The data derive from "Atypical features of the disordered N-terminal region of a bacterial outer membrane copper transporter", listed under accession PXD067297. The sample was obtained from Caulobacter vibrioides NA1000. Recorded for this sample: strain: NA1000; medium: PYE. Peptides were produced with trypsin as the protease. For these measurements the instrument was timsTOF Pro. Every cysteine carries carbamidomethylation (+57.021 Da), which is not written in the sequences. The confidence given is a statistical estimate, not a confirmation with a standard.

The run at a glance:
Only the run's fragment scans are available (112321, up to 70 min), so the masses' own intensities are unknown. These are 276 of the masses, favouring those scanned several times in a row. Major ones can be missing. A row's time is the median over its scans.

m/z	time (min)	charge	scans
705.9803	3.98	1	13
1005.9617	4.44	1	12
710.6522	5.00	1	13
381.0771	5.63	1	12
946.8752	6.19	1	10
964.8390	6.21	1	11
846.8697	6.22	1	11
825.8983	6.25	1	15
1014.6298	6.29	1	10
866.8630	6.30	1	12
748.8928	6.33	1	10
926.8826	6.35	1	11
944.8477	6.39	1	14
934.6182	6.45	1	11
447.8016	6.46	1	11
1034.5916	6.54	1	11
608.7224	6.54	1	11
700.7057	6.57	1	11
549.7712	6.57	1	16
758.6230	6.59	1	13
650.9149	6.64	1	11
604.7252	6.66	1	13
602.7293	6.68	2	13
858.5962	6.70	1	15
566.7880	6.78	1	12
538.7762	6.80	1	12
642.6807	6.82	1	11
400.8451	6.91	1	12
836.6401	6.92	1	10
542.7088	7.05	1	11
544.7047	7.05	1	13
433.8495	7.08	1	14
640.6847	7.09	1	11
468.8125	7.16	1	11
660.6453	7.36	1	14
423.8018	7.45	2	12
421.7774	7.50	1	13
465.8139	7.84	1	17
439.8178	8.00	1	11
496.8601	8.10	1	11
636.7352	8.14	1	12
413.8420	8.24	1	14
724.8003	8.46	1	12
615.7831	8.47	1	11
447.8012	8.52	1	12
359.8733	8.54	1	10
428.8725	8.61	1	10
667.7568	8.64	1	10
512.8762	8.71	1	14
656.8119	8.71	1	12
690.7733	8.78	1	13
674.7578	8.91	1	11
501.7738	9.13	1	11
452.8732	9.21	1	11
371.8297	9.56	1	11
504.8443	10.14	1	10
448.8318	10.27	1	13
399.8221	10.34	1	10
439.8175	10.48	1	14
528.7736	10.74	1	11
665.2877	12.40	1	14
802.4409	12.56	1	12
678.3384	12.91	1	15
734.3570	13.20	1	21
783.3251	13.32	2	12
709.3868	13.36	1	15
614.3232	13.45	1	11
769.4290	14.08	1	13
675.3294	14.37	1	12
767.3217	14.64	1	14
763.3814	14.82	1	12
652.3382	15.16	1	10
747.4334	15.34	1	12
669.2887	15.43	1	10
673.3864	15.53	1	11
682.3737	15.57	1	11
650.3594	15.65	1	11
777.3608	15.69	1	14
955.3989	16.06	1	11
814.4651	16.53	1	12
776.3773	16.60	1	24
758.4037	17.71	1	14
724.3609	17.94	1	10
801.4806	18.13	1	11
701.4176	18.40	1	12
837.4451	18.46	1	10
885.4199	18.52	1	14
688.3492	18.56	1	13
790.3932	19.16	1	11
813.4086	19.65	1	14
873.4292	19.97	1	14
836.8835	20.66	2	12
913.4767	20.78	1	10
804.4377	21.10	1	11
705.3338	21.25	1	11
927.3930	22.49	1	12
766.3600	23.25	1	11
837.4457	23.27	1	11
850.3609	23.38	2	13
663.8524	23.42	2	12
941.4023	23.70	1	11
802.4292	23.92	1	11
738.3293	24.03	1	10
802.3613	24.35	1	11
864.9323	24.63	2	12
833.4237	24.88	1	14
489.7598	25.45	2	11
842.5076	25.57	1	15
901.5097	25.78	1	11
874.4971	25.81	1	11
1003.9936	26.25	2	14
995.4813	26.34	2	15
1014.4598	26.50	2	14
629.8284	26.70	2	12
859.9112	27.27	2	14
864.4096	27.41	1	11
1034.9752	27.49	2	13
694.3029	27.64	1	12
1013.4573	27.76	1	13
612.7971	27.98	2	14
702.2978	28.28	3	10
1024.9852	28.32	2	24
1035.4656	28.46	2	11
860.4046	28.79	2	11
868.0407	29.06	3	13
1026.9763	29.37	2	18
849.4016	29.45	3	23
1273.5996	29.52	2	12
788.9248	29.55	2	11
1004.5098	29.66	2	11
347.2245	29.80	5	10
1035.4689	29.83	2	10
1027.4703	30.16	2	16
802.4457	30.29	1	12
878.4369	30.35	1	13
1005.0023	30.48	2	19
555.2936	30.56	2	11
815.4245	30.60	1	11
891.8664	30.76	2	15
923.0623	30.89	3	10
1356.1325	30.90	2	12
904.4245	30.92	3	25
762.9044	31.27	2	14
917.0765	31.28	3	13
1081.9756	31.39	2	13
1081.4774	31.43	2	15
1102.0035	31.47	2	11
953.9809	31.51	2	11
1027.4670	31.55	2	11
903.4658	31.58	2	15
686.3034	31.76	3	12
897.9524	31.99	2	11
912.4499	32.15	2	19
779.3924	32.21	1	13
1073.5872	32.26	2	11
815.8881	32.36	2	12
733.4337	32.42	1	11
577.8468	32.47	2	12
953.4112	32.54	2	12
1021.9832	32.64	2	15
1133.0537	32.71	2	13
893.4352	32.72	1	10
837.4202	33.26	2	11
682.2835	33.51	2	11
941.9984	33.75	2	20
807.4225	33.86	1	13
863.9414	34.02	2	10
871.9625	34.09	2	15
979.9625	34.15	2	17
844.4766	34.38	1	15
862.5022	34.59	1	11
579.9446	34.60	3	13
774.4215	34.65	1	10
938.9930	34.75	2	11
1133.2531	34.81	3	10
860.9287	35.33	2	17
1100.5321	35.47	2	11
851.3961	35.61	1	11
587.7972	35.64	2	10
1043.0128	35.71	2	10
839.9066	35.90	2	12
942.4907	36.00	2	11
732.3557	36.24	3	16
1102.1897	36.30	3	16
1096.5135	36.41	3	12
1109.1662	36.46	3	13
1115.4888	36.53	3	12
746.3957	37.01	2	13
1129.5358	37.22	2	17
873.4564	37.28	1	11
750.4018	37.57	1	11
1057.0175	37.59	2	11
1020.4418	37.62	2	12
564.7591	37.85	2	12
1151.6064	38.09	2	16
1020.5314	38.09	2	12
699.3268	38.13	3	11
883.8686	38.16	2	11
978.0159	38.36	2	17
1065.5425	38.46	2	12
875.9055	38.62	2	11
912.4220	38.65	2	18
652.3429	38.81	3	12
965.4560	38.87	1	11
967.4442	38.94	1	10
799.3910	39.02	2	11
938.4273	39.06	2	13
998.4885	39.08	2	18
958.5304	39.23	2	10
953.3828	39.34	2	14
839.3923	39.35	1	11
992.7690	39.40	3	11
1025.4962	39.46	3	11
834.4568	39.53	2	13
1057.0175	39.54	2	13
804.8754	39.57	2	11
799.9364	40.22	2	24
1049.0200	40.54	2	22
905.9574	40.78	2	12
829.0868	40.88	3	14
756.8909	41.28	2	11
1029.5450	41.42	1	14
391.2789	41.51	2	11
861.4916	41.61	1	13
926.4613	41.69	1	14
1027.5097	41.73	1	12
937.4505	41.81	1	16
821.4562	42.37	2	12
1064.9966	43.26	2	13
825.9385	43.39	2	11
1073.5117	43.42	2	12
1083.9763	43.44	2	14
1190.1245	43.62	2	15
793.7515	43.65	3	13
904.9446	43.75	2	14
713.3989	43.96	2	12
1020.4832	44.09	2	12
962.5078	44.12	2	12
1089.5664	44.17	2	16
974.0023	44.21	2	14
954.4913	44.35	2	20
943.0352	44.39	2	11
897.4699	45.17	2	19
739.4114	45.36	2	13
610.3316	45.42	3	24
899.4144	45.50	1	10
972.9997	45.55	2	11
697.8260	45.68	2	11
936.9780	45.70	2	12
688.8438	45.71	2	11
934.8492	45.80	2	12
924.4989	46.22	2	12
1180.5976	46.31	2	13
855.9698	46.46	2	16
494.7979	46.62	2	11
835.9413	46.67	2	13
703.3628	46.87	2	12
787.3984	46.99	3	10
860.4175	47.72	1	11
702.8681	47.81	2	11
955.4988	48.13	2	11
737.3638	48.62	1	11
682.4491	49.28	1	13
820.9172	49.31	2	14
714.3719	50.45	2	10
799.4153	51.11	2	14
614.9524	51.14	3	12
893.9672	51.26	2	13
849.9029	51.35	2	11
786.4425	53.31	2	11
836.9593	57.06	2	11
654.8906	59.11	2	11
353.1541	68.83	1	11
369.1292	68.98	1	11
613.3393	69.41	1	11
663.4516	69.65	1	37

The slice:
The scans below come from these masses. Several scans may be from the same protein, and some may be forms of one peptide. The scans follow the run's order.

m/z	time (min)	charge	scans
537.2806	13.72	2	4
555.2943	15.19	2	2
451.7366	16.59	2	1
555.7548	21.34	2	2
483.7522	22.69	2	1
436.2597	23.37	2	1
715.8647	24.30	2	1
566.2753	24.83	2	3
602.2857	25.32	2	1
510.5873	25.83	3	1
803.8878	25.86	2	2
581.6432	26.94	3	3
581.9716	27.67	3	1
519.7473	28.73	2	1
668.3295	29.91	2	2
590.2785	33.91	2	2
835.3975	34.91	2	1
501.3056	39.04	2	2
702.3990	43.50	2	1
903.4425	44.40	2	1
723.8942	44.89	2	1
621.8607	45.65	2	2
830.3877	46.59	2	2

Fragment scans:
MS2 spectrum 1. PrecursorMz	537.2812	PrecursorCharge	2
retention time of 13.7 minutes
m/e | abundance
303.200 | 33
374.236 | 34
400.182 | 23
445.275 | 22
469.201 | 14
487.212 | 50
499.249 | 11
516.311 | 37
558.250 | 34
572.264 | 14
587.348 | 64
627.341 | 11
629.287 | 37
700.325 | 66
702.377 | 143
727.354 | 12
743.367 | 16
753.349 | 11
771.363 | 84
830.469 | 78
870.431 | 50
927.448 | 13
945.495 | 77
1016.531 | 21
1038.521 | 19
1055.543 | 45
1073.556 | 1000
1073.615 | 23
Annotation: 303.200 y3 +VGK, 374.236 y4 +A, 445.275 y5 +A, 516.311 y6 +A, 587.348 y7 +A, 702.377 y8 +D, 830.469 y9 +K, 945.495 y10 +D, 1016.531 y11 +A, 487.212 b5, 558.250 b6 +A, 629.287 b7 +A, 700.325 b8 +A, 771.363 b9 +A, 870.431 b10 +V, 927.448 b11 +G, 469.201 b5-H2O, 753.349 b9-H2O, 743.367 a9, 1073.556 precursor
Likeliest peptide: GADKDAAAAVGK 0.99

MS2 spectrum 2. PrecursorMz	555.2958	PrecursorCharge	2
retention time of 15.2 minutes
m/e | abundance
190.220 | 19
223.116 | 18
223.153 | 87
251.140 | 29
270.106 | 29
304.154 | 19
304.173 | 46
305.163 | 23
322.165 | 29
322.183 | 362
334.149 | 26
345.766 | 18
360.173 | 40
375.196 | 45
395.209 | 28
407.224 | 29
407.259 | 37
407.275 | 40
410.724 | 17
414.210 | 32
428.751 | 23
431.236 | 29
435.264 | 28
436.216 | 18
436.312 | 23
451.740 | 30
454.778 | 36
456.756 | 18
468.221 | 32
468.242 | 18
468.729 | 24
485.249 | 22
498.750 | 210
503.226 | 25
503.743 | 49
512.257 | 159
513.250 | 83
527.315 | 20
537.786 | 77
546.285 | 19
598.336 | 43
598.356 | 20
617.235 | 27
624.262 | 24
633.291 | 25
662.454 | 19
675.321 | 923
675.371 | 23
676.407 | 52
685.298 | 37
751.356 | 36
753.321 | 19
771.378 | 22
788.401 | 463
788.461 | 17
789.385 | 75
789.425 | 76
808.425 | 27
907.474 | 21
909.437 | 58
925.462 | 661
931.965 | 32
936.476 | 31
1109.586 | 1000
Annotation: 375.196 y3 +AER, 512.257 y4 +H, 675.321 y5 +Y, 788.401 y6 +I, 925.462 y7 +H, 498.750 y8^2 +A, 322.183 b3 +LAH, 435.264 b4 +I, 598.336 b5 +Y, 468.242 b8^2 +HAE, 771.378 y6-NH3, 304.173 b3-H2O, 407.275 a4, 546.285 precursor-H2O^2, 1109.586 precursor, 414.210 HIY internal, 485.249 AHIY internal
Likeliest peptide: LAHIYHAER 0.99

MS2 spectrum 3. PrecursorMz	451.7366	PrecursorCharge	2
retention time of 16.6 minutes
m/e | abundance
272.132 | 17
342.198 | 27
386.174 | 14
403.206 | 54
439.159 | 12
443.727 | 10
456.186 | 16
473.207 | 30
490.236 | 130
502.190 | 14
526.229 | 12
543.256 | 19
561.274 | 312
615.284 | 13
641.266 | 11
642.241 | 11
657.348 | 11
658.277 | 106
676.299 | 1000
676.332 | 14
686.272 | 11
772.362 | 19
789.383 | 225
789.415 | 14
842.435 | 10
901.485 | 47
Annotation: 403.206 y3 +NNR, 490.236 y4 +S, 561.274 y5 +A, 676.299 y6 +D, 789.383 y7 +L, 342.198 b3 +LLD, 272.132 y2-NH3, 386.174 y3-NH3, 473.207 y4-NH3, 772.362 y7-NH3
Likeliest peptide: LLDASNNR 0.99

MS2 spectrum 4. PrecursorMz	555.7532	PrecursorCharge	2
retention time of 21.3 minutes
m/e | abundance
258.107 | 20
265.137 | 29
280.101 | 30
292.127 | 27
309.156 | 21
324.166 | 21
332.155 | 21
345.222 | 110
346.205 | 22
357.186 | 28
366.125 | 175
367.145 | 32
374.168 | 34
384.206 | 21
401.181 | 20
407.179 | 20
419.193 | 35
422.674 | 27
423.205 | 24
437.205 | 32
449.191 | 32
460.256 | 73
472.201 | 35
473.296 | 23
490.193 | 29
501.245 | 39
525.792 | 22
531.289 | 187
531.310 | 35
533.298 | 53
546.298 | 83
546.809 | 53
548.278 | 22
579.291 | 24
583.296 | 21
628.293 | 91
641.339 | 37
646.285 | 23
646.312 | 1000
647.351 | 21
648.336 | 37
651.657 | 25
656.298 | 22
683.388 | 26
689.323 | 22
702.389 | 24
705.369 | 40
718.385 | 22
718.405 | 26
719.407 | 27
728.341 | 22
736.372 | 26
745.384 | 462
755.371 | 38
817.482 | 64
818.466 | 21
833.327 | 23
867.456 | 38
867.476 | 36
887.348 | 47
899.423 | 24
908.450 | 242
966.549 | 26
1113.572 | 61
Annotation: 345.222 y3 +AVR, 460.256 y4 +D, 531.289 y5 +A, 646.312 y6 +D, 745.384 y7 +V, 908.450 y8 +Y, 366.125 b3 +SDY, 628.293 y6-H2O, 258.107 ADA internal
Likeliest peptide: SDYVDADAVR 0.99

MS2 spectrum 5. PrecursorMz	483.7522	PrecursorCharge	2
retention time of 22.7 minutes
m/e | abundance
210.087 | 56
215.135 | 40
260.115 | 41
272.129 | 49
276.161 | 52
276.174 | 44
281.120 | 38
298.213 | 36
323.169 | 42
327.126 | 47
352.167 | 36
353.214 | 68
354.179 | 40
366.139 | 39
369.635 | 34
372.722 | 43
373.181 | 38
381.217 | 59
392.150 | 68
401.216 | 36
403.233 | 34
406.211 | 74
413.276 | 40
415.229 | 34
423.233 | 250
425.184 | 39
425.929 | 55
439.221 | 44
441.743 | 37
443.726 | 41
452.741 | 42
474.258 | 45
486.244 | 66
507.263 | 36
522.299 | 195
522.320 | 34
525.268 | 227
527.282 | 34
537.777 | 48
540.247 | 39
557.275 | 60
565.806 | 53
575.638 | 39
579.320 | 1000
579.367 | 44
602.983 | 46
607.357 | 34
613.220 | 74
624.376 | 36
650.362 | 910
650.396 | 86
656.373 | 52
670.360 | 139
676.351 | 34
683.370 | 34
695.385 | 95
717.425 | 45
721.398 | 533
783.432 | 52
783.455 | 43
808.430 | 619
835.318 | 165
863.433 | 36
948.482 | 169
Annotation: 276.161 y2 +TR, 423.233 y3 +F, 522.299 y4 +V, 579.320 y5 +G, 650.362 y6 +A, 721.398 y7 +A, 808.430 y8 +S, 406.211 y3-NH3
Likeliest peptide: GTSAAGVFTR 0.99

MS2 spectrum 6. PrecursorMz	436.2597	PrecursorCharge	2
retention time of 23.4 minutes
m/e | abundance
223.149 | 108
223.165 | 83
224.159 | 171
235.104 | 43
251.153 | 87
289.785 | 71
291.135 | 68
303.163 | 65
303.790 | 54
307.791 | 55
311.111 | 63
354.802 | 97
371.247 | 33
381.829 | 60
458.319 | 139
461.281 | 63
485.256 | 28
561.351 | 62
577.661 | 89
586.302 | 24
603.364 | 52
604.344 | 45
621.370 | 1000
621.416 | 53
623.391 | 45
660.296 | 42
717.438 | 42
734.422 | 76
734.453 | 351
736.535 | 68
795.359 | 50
Annotation: 621.370 y5, 734.453 y6 +I, 251.153 b2 +HI, 485.256 b4 +YA, 604.344 y5-NH3, 717.438 y6-NH3
Likeliest peptide: HIYALVR 0.85

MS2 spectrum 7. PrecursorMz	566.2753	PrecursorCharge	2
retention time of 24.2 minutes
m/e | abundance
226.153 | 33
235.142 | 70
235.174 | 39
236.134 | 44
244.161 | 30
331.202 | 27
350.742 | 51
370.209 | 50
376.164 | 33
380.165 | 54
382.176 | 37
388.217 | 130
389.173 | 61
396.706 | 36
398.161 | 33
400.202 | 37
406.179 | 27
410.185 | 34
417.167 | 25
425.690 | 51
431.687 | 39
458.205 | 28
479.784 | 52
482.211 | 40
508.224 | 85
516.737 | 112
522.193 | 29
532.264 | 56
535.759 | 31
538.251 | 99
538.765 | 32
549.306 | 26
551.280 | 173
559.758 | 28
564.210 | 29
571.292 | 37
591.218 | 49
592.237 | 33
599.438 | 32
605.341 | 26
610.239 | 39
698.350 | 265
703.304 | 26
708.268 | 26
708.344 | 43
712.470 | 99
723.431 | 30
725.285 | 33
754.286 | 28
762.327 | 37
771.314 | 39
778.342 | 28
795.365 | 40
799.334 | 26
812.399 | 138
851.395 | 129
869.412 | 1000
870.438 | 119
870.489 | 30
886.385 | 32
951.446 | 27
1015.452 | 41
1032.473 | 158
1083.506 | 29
Annotation: 331.202 y3 +SPK, 388.217 y4 +G, 551.280 y5 +Y, 698.350 y6 +F, 812.399 y7 +N, 869.412 y8 +G, 1032.473 y9 +Y, 516.737 y9^2, 226.153 y2-H2O, 370.209 y4-H2O, 795.365 y7-NH3, 851.395 y8-H2O, 1015.452 y9-NH3, 508.224 y9-NH3^2, 235.142 a2
Likeliest peptide: VYGNFYGSPK 0.99

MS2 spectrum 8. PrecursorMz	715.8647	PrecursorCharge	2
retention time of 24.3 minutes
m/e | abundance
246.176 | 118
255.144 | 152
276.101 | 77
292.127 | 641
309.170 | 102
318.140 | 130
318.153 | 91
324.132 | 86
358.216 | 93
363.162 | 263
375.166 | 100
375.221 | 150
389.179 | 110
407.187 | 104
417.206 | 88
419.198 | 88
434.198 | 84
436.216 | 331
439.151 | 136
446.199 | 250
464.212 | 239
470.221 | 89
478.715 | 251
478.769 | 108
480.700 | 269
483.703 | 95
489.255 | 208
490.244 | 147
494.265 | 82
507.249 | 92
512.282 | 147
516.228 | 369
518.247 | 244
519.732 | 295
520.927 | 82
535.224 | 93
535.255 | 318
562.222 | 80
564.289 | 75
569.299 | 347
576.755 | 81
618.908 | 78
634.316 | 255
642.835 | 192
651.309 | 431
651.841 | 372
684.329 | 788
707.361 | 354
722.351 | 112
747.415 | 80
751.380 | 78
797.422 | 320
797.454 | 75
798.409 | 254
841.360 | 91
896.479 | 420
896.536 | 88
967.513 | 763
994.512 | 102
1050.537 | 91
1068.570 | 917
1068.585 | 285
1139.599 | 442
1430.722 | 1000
Annotation: 246.176 y2 +VK, 375.221 y3 +E, 512.282 y4 +H, 569.299 y5 +G, 684.329 y6 +D, 797.422 y7 +I, 896.479 y8 +V, 967.513 y9 +A, 1068.570 y10 +T, 1139.599 y11 +A, 651.841 y12^2 +Y, 292.127 b3 +GAY, 363.162 b4 +A, 464.212 b5 +T, 535.255 b6 +A, 634.316 b7 +V, 747.415 b8 +I, 494.265 y4-H2O, 1050.537 y10-H2O, 642.835 y12-H2O^2, 446.199 b5-H2O, 436.216 a5, 707.361 precursor-NH3^2, 1430.722 precursor
Likeliest peptide: GAYATAVIDGHEVK 0.99

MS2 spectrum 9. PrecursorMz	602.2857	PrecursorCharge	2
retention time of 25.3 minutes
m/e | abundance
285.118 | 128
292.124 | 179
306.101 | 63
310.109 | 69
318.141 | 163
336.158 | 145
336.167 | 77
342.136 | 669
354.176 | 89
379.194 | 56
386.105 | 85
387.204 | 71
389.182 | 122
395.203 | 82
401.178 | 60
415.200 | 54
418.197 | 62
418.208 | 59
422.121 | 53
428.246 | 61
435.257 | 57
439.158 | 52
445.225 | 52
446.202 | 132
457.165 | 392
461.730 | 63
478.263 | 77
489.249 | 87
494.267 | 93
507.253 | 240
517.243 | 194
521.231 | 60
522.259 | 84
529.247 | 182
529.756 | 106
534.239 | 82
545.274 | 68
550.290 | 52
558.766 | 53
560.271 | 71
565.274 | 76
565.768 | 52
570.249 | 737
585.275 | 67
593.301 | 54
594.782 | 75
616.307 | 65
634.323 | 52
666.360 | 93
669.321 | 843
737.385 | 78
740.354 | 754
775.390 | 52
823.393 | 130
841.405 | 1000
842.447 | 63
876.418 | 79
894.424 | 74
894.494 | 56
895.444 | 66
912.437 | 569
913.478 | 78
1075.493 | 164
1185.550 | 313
Relative to scan 8, this peptide measures about 227.16 Da lighter. Recurring here: that scan's b3 and b7. Moved by the same mass: that scan's y4 to 285.118 (y2 here), y5 to 342.136 (y3 here), y6 to 457.165 (y4 here), y8 to 669.321 (y6 here), y9 to 740.354 (y7 here).
Annotation: 285.118 y2 +HE, 342.136 y3 +G, 457.165 y4 +D, 570.249 y5 +I, 669.321 y6 +V, 740.354 y7 +A, 841.405 y8 +T, 912.437 y9 +A, 1075.493 y10 +Y, 292.124 b3 +GAY, 634.323 b7, 439.158 y4-H2O, 823.393 y8-H2O, 894.424 y9-H2O, 529.247 y10-H2O^2, 446.202 b5-H2O, 517.243 b6-H2O, 616.307 b7-H2O
Likeliest peptide: GAYATAVIDGHE 0.99

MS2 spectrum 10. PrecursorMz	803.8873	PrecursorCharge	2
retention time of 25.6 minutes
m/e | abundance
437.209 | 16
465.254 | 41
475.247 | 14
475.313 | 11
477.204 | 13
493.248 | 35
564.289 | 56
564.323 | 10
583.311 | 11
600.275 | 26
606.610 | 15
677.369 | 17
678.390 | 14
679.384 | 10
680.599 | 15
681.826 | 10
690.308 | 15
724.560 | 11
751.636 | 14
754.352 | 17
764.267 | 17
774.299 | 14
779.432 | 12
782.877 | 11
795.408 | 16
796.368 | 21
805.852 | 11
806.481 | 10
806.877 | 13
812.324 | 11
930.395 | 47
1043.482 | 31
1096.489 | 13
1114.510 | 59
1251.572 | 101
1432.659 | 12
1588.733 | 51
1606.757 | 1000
Annotation: 437.209 y3 +FDR, 600.275 y4 +Y, 930.395 y7 +TND, 1043.482 y8 +L, 1114.510 y9 +A, 1251.572 y10 +H, 690.308 y11^2 +Q, 754.352 y13^2 +GA, 493.248 b5, 564.289 b6 +A, 677.369 b7 +L, 1432.659 b13, 812.324 y6-NH3, 1096.489 y9-H2O, 475.247 b5-H2O, 465.254 a5, 1606.757 precursor
Likeliest peptide: VGAQHALTNDYFDR 0.99

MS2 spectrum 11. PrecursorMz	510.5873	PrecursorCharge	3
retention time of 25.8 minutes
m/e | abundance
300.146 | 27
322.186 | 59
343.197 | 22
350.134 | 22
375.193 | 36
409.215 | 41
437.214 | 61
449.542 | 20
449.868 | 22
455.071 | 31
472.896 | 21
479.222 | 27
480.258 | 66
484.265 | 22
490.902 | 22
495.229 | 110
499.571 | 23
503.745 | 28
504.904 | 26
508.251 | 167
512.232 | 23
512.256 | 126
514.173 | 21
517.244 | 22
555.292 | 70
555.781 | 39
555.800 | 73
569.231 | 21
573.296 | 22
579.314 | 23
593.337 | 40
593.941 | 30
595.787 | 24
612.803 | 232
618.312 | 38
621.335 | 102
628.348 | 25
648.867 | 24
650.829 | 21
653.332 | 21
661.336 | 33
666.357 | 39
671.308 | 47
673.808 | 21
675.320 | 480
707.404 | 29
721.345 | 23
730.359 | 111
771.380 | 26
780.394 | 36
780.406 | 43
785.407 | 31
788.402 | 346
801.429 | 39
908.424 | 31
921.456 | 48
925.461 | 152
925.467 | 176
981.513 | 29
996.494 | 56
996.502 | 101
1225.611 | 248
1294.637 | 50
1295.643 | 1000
Relative to scan 2, the neutral mass is about 420.16 Da heavier. Recurring here: scan 2's y3, y4, y5, y6 and y7.
Annotation: 375.193 y3 +AER, 512.256 y4 +H, 675.320 y5 +Y, 788.402 y6 +I, 925.467 y7 +H, 996.502 y8 +A, 555.292 y9^2 +L, 612.803 y10^2 +D, 1295.643 y11 +A, 495.229 y4-NH3, 771.380 y6-NH3, 908.424 y7-NH3, 721.345 y12-NH3^2, 504.904 precursor-NH3^3, 322.186 LAH internal, 350.134 YAD internal, 437.214 DLAH internal
Likeliest peptide: AYADLAHIYHAER 0.99

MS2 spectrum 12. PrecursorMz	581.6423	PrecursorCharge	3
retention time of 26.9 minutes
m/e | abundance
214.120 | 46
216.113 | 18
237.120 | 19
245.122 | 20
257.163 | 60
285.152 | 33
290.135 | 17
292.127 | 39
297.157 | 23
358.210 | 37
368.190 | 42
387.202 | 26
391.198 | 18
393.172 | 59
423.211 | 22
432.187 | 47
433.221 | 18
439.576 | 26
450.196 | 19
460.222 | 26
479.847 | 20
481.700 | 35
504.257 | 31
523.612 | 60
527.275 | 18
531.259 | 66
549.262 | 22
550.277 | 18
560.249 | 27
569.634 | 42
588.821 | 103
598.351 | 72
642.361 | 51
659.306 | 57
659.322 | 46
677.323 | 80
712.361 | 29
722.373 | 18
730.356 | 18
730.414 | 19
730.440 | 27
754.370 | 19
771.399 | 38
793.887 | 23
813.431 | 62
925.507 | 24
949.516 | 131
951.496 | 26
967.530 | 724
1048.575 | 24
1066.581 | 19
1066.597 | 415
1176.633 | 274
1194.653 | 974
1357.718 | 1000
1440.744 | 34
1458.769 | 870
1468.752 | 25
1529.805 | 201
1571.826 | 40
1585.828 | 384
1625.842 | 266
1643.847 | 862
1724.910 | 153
Annotation: 387.202 y3 +PDR, 642.361 y5 +VR, 771.399 y6 +E, 967.530 y8 +PV, 1066.597 y9 +V, 1194.653 y10 +Q, 1357.718 y11 +Y, 1458.769 y12 +T, 1529.805 y13 +A, 1643.847 y15 +GG, 214.120 b3 +VGG, 285.152 b4 +A, 549.262 b6 +TY, 677.323 b7 +Q, 949.516 y8-H2O, 1048.575 y9-H2O, 1176.633 y10-H2O, 588.821 y10-H2O^2, 1440.744 y12-H2O, 1625.842 y15-H2O, 813.431 y15-H2O^2, 368.190 b5-H2O, 531.259 b6-H2O, 659.322 b7-H2O, 292.127 YQ internal, 391.198 YQV internal
Likeliest peptide: VGGATYQVPVEVRPDR 0.99

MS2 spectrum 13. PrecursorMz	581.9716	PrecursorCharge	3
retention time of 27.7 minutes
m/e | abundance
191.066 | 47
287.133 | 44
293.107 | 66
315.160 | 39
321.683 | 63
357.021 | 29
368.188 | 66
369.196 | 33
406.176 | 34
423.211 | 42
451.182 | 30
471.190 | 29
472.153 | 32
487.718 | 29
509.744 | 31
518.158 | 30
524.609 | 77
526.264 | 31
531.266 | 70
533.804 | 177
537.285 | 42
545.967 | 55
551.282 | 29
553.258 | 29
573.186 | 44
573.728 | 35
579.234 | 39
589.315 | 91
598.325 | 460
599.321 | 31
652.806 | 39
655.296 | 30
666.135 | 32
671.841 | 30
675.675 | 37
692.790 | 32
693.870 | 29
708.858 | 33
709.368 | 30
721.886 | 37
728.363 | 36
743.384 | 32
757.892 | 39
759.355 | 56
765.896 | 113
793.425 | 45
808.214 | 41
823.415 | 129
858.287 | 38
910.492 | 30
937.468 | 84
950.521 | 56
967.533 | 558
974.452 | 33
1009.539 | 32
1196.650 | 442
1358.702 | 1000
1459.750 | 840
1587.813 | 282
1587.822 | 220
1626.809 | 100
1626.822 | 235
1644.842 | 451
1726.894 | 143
Compared with scan 12, this peptide measures about 0.99 Da heavier. Recurring here: that scan's y8. Shifted by that mass: scan 12's y11 to 1358.702, y12 to 1459.750, y15 to 1644.842.
Annotation: 321.683 y5^2, 967.533 y8 +PVE, 533.804 y9^2 +V, 598.325 y10^2 +Q[Deamidated], 1358.702 y11 +Y, 1459.750 y12 +T, 765.896 y13^2 +A, 1587.813 y14 +G, 1644.842 y15 +G, 526.264 y4-NH3, 950.521 y8-NH3, 589.315 y10-H2O^2, 1626.822 y15-H2O, 368.188 b5-H2O, 531.266 b6-H2O, 759.355 b8-H2O, 287.133 GGAT internal
Likeliest peptide: VGGATYQ[Deamidated]VPVEVRPDR 0.99

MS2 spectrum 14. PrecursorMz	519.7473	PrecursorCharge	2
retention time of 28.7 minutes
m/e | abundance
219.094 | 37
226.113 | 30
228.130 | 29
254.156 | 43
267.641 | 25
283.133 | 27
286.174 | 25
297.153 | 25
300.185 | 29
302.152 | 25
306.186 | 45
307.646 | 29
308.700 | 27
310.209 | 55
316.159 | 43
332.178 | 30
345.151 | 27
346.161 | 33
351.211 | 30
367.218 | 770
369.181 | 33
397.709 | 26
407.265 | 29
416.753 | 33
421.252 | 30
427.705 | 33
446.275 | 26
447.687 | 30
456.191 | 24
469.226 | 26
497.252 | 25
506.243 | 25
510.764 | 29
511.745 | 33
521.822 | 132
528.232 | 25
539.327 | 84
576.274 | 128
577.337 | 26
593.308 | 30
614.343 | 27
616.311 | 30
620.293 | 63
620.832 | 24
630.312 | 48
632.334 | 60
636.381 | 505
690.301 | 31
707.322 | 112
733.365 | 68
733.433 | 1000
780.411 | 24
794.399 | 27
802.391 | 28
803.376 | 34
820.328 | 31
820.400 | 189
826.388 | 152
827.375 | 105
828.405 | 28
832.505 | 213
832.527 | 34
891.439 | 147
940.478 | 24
Annotation: 219.094 y2 +AE, 332.178 y3 +L, 576.274 b5, 707.322 b6 +M, 820.400 b7 +L, 891.439 b8 +A, 226.113 b2-H2O, 690.301 b6-NH3, 345.151 b6-H2O^2, 802.391 b7-H2O, 803.376 b7-NH3
Likeliest peptide: DKFQGMLAE 0.50

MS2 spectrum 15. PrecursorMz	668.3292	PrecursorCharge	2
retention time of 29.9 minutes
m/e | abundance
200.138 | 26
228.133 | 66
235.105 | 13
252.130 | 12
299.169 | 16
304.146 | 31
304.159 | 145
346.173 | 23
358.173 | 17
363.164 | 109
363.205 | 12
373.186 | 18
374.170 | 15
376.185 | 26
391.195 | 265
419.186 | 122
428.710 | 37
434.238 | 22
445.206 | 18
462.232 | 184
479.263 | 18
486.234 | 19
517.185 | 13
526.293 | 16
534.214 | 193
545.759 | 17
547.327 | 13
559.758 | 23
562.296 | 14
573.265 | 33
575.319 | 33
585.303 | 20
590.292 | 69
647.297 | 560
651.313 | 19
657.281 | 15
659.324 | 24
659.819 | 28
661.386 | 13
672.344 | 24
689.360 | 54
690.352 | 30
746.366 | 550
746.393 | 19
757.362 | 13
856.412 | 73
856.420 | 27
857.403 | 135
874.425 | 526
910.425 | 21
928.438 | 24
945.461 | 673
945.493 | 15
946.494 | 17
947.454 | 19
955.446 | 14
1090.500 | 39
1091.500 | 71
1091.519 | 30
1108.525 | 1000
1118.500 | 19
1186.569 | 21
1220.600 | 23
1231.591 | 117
Annotation: 304.159 y2 +ER, 419.186 y3 +D, 534.214 y4 +D, 647.297 y5 +I, 746.366 y6 +V, 874.425 y7 +Q, 945.461 y8 +A, 1108.525 y9 +Y, 228.133 b2 +NI, 391.195 b3 +Y, 462.232 b4 +A, 590.292 b5 +Q, 689.360 b6 +V, 517.185 y4-NH3, 856.420 y7-H2O, 857.403 y7-NH3, 428.710 y7-H2O^2, 928.438 y8-NH3, 1091.500 y9-NH3, 545.759 y9-H2O^2, 373.186 b3-H2O, 374.170 b3-NH3, 445.206 b4-NH3, 573.265 b5-NH3, 200.138 a2, 363.205 a3, 434.238 a4, 562.296 a5, 659.324 precursor-H2O^2, 659.819 precursor-NH3^2, 235.105 YA internal, 299.169 AQV internal, 363.164 YAQ internal
Likeliest peptide: NIYAQVIDDER 0.99

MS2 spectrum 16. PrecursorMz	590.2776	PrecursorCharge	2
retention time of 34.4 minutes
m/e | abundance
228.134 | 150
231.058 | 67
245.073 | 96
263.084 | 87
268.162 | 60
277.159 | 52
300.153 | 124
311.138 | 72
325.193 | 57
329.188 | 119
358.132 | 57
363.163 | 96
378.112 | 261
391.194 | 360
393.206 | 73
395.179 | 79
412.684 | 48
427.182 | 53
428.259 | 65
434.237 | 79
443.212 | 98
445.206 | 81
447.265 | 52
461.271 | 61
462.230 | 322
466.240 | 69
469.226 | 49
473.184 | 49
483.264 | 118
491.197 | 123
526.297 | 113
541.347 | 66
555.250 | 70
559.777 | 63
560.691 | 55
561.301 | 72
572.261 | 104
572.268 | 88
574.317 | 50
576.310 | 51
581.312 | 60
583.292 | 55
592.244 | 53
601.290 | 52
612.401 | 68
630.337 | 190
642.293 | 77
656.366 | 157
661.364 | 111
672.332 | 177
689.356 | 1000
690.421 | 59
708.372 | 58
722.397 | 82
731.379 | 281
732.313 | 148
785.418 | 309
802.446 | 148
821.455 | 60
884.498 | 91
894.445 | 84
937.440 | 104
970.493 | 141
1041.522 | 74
Compared with scan 15, the neutral mass is about 156.10 Da lighter. Recurring here: scan 15's b2, b3, b4 and b6. Shifted by that mass: scan 15's y3 to 263.084 (y2 here), y4 to 378.112 (y3 here), y5 to 491.197 (y4 here).
Annotation: 263.084 y2 +DE, 378.112 y3 +D, 491.197 y4 +I, 228.134 b2 +NI, 391.194 b3 +Y, 462.230 b4 +A, 689.356 b6 +QV, 802.446 b7 +I, 245.073 y2-H2O, 473.184 y4-H2O, 572.261 y5-H2O, 445.206 b4-NH3, 572.268 b5-H2O, 672.332 b6-NH3, 785.418 b7-NH3, 434.237 a4, 661.364 a6, 231.058 DD internal, 363.163 YAQ internal, 443.212 VIDD internal
Likeliest peptide: NIYAQVIDDE 0.99

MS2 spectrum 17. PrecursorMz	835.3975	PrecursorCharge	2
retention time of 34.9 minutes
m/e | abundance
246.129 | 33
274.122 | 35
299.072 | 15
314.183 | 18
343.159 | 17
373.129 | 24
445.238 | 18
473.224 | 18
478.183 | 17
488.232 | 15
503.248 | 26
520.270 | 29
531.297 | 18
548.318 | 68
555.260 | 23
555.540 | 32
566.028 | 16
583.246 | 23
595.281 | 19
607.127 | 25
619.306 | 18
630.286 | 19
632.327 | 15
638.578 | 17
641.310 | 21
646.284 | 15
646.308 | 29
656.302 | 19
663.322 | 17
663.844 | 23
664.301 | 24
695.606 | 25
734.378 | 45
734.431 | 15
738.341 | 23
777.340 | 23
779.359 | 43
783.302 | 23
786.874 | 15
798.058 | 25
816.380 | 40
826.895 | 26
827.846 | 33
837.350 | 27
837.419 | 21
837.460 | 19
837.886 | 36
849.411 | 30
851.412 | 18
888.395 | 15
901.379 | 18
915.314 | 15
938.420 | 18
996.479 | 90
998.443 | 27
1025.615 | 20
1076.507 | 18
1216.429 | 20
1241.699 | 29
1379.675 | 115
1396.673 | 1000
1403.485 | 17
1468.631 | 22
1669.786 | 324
Annotation: 548.318 y4, 734.378 y6 +GE, 849.411 y7 +D, 996.479 y8 +F, 1396.673 y12, 274.122 b2 +LC, 531.297 y4-NH3, 641.310 y11-H2O^2, 555.260 b5-H2O, 656.302 b6-H2O, 246.129 a2, 1669.786 precursor, 503.248 EPLY internal
Likeliest peptide: LCPTTTFDGEPLYR 0.90

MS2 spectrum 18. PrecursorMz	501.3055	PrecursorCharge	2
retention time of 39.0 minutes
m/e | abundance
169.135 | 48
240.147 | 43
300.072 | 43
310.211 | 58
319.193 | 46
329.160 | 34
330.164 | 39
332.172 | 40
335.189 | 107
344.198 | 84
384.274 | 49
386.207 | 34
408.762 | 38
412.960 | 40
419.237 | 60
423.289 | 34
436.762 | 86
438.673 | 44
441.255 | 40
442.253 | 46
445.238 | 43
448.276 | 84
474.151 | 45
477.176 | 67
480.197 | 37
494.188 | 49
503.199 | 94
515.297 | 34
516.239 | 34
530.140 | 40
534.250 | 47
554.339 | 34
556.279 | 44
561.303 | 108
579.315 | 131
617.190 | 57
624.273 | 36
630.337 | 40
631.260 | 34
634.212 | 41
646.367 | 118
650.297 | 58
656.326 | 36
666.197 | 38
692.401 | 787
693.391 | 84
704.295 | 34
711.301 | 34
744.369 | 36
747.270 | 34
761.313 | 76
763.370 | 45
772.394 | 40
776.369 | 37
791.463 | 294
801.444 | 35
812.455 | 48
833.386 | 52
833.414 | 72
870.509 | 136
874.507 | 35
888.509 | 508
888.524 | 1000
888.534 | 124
Annotation: 335.189 y3 +TSK, 448.276 y4 +L, 579.315 y5 +M, 692.401 y6 +I, 791.463 y7 +V, 888.524 y8 +P, 310.211 b3 +IPV, 423.289 b4 +I, 554.339 b5 +M, 561.303 y5-H2O, 870.509 y8-H2O, 344.198 VIM internal
Likeliest peptide: IPVIMLTSK 0.99

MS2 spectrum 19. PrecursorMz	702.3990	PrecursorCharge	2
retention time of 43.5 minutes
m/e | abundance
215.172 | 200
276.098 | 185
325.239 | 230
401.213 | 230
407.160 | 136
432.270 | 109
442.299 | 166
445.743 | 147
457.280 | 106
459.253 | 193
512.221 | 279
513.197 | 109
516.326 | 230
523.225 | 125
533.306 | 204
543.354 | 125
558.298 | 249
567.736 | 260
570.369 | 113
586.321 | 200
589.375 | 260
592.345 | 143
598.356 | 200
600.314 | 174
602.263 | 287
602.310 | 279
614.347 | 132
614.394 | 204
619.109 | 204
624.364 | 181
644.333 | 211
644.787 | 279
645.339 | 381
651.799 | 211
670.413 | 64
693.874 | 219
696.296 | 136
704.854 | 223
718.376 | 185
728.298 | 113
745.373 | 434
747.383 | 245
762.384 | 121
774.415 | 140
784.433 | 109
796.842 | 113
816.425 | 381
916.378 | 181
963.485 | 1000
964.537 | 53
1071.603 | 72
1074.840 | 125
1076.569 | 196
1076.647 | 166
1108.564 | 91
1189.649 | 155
Annotation: 459.253 y5, 644.333 y7 +GQ, 745.373 y8 +T, 816.425 y9 +A, 963.485 y10 +F, 1076.569 y11 +L, 1189.649 y12 +L, 586.321 y12-H2O^2, 693.874 precursor-NH3^2
Likeliest peptide: TLLLFATGQSGAPK 0.99

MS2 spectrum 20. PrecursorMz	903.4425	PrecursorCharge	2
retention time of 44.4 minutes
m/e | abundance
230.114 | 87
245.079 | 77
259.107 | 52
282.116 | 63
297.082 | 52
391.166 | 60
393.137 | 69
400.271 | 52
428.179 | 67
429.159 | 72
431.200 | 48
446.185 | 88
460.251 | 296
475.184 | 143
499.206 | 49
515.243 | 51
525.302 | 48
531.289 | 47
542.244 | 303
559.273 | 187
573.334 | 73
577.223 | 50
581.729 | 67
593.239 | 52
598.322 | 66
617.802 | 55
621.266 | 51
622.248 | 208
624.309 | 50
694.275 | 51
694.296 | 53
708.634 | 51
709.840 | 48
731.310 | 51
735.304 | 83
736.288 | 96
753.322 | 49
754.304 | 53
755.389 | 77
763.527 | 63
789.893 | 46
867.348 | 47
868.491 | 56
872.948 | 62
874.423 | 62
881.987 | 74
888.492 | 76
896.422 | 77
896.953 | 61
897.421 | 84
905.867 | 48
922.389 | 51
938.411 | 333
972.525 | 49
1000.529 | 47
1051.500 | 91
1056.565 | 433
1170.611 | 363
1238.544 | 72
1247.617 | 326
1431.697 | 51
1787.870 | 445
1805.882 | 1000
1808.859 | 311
Annotation: 593.239 y5, 694.296 y6 +T, 938.411 y8 +ML, 1051.500 y9 +I, 1247.617 y11 +PV, 624.309 y11^2, 230.114 b2 +QT, 446.185 b4 +SE, 559.273 b5 +I, 755.389 b7 +PV, 868.491 b8 +I, 245.079 y2-H2O, 428.179 b4-H2O, 429.159 b4-NH3, 542.244 b5-NH3, 1805.882 precursor
Likeliest peptide: QTSEIPVIMLTSKDDE 0.90

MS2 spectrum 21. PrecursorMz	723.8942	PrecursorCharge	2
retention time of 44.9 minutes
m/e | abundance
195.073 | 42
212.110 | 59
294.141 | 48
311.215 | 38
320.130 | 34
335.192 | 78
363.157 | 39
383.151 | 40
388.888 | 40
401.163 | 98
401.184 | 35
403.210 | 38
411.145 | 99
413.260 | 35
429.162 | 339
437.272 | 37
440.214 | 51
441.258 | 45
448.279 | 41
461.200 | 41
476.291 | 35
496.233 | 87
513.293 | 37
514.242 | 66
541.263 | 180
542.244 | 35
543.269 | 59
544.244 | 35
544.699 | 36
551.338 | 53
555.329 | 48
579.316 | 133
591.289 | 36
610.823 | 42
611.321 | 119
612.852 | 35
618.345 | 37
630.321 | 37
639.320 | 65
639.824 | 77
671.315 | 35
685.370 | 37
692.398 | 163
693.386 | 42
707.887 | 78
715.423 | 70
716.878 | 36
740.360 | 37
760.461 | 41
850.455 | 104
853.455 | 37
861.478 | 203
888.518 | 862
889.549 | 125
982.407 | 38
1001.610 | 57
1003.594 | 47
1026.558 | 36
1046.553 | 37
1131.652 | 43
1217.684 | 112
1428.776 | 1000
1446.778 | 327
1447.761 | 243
Relative to scan 20, this peptide measures about 359.10 Da lighter. Shifted by that mass: scan 20's y6 to 335.192 (y3 here), y8 to 579.316 (y5 here), y9 to 692.398 (y6 here), y11 to 888.518 (y8 here).
Annotation: 335.192 y3 +TSK, 448.279 y4 +L, 579.316 y5 +M, 692.398 y6 +I, 888.518 y8 +PV, 1001.610 y9 +I, 1217.684 y11 +SE, 429.162 b4-NH3, 541.263 b5-H2O, 542.244 b5-NH3, 850.455 b8-H2O, 1446.778 precursor
Likeliest peptide: QTSEIPVIMLTSK 0.99

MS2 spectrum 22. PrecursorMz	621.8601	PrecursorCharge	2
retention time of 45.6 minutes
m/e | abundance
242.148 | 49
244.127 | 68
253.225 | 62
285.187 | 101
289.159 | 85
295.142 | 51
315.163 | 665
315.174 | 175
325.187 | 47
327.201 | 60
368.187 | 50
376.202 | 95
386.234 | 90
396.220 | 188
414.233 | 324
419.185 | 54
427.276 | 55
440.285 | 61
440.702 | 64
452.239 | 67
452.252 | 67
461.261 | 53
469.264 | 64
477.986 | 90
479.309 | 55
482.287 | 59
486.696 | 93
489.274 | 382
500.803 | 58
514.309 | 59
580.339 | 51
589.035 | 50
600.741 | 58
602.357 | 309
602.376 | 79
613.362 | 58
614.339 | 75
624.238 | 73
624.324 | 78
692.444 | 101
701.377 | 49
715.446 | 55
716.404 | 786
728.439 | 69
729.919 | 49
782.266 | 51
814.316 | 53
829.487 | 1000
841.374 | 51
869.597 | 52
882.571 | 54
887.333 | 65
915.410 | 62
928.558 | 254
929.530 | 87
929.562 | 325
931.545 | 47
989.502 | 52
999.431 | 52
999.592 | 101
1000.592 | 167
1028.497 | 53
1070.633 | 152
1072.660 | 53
Annotation: 289.159 y3 +GGR, 489.274 y5 +LS, 602.357 y6 +L, 716.404 y7 +N, 829.487 y8 +I, 928.558 y9 +V, 999.592 y10 +A, 1070.633 y11 +A, 244.127 b3 +TAA, 315.163 b4 +A, 414.233 b5 +V, 396.220 b5-H2O, 624.324 b7-NH3, 242.148 AAV internal, 327.201 VIN internal, 440.285 VINL internal
Likeliest peptide: TAAAVINLLSGGR 0.99

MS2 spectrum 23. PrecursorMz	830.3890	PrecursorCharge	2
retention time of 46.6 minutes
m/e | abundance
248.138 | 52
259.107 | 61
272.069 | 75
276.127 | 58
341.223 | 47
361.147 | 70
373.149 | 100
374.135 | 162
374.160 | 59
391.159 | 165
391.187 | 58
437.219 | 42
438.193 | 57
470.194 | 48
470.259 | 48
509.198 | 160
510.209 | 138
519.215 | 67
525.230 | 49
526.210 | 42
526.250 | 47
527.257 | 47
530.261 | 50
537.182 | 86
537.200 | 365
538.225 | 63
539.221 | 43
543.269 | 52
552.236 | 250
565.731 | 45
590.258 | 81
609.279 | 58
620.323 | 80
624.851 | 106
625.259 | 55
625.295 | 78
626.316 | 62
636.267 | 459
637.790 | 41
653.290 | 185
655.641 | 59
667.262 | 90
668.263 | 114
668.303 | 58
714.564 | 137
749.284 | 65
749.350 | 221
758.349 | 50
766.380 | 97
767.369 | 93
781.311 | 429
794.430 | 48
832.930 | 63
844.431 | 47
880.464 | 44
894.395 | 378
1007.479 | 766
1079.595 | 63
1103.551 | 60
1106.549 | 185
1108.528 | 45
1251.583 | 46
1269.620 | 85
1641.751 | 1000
Annotation: 437.219 y3 +FDR, 552.236 y4 +D, 667.262 y5 +D, 781.311 y6 +N, 894.395 y7 +L, 1007.479 y8 +I, 1106.549 y9 +V, 1269.620 y10 +Y, 391.159 b3 +QFD, 653.290 b5 +YV, 766.380 b6 +I, 1108.528 b9 +LND, 1251.583 y10-H2O, 626.316 y10-H2O^2, 259.107 b2-NH3, 373.149 b3-H2O, 374.135 b3-NH3, 537.200 b4-NH3, 636.267 b5-NH3, 749.350 b6-NH3, 248.138 a2, 625.295 a5
Likeliest peptide: QFDYVILNDDFDR 0.99

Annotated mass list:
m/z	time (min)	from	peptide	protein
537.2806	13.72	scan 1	GADKDAAAAVGK	rplR
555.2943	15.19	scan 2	LAHIYHAER	gmk
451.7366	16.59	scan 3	LLDASNNR	rpsG
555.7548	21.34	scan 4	SDYVDADAVR	CC_0001
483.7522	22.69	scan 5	GTSAAGVFTR	argJ
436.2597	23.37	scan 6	HIYALVR	CC_0001
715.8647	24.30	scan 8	GAYATAVIDGHEVK	argJ
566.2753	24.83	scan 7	VYGNFYGSPK	gmk
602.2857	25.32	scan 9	GAYATAVIDGHE	argJ
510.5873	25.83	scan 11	AYADLAHIYHAER	gmk
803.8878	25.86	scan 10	VGAQHALTNDYFDR	CC_0001
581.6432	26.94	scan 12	VGGATYQVPVEVRPDR	rpsG
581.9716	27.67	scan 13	VGGATYQ[Deamidated]VPVEVRPDR	rpsG
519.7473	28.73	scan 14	DKFQGMLAE (only a guess)	gmk, if the peptide is right
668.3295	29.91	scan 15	NIYAQVIDDER	rplR
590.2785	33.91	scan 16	NIYAQVIDDE	rplR
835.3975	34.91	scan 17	LCPTTTFDGEPLYR	N-formylglutamate deformylase (A0A0H3C694)
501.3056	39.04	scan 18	IPVIMLTSK	chvI
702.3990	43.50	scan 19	TLLLFATGQSGAPK	argJ
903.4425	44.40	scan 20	QTSEIPVIMLTSKDDE	chvI
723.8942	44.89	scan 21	QTSEIPVIMLTSK	chvI
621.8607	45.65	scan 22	TAAAVINLLSGGR	CC_0001
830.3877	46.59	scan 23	QFDYVILNDDFDR	gmk

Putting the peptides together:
- Scans 1, 15 and 16: 3 peptides of Large ribosomal subunit protein uL18 (rplR, B8H4F0). These scans cover residues 38-48 and 64-75 of its 116 residues.
- Scans 2, 7, 11 and 23: 4 peptides of Guanylate kinase (gmk, Q9A7N9). These scans cover residues 81-90 and 167-192 of its 213 residues. Scan 14 may belong here too.
- Scans 3, 12 and 13: 2 peptides of Small ribosomal subunit protein uS7 (rpsG, B8H415). These scans cover residues 81-96 and 125-132 of its 157 residues.
- Scans 4, 6, 10 and 22: 4 peptides of Putative pyruvate, phosphate dikinase regulatory protein (CC_0001, Q9AC59). These scans cover residues 76-82, 148-161, 259-268 and 296-308 of its 315 residues.
- Scans 5, 8, 9 and 19: 4 peptides of Arginine biosynthesis bifunctional protein ArgJ (argJ, Q9A3Y4). These scans cover residues 37-46, 158-171 and 230-243 of its 403 residues.
- Scans 18, 20 and 21: 3 peptides of Two-component response regulator chvI (chvI, A0A0H3C437). These scans cover residues 69-84 of its 235 residues.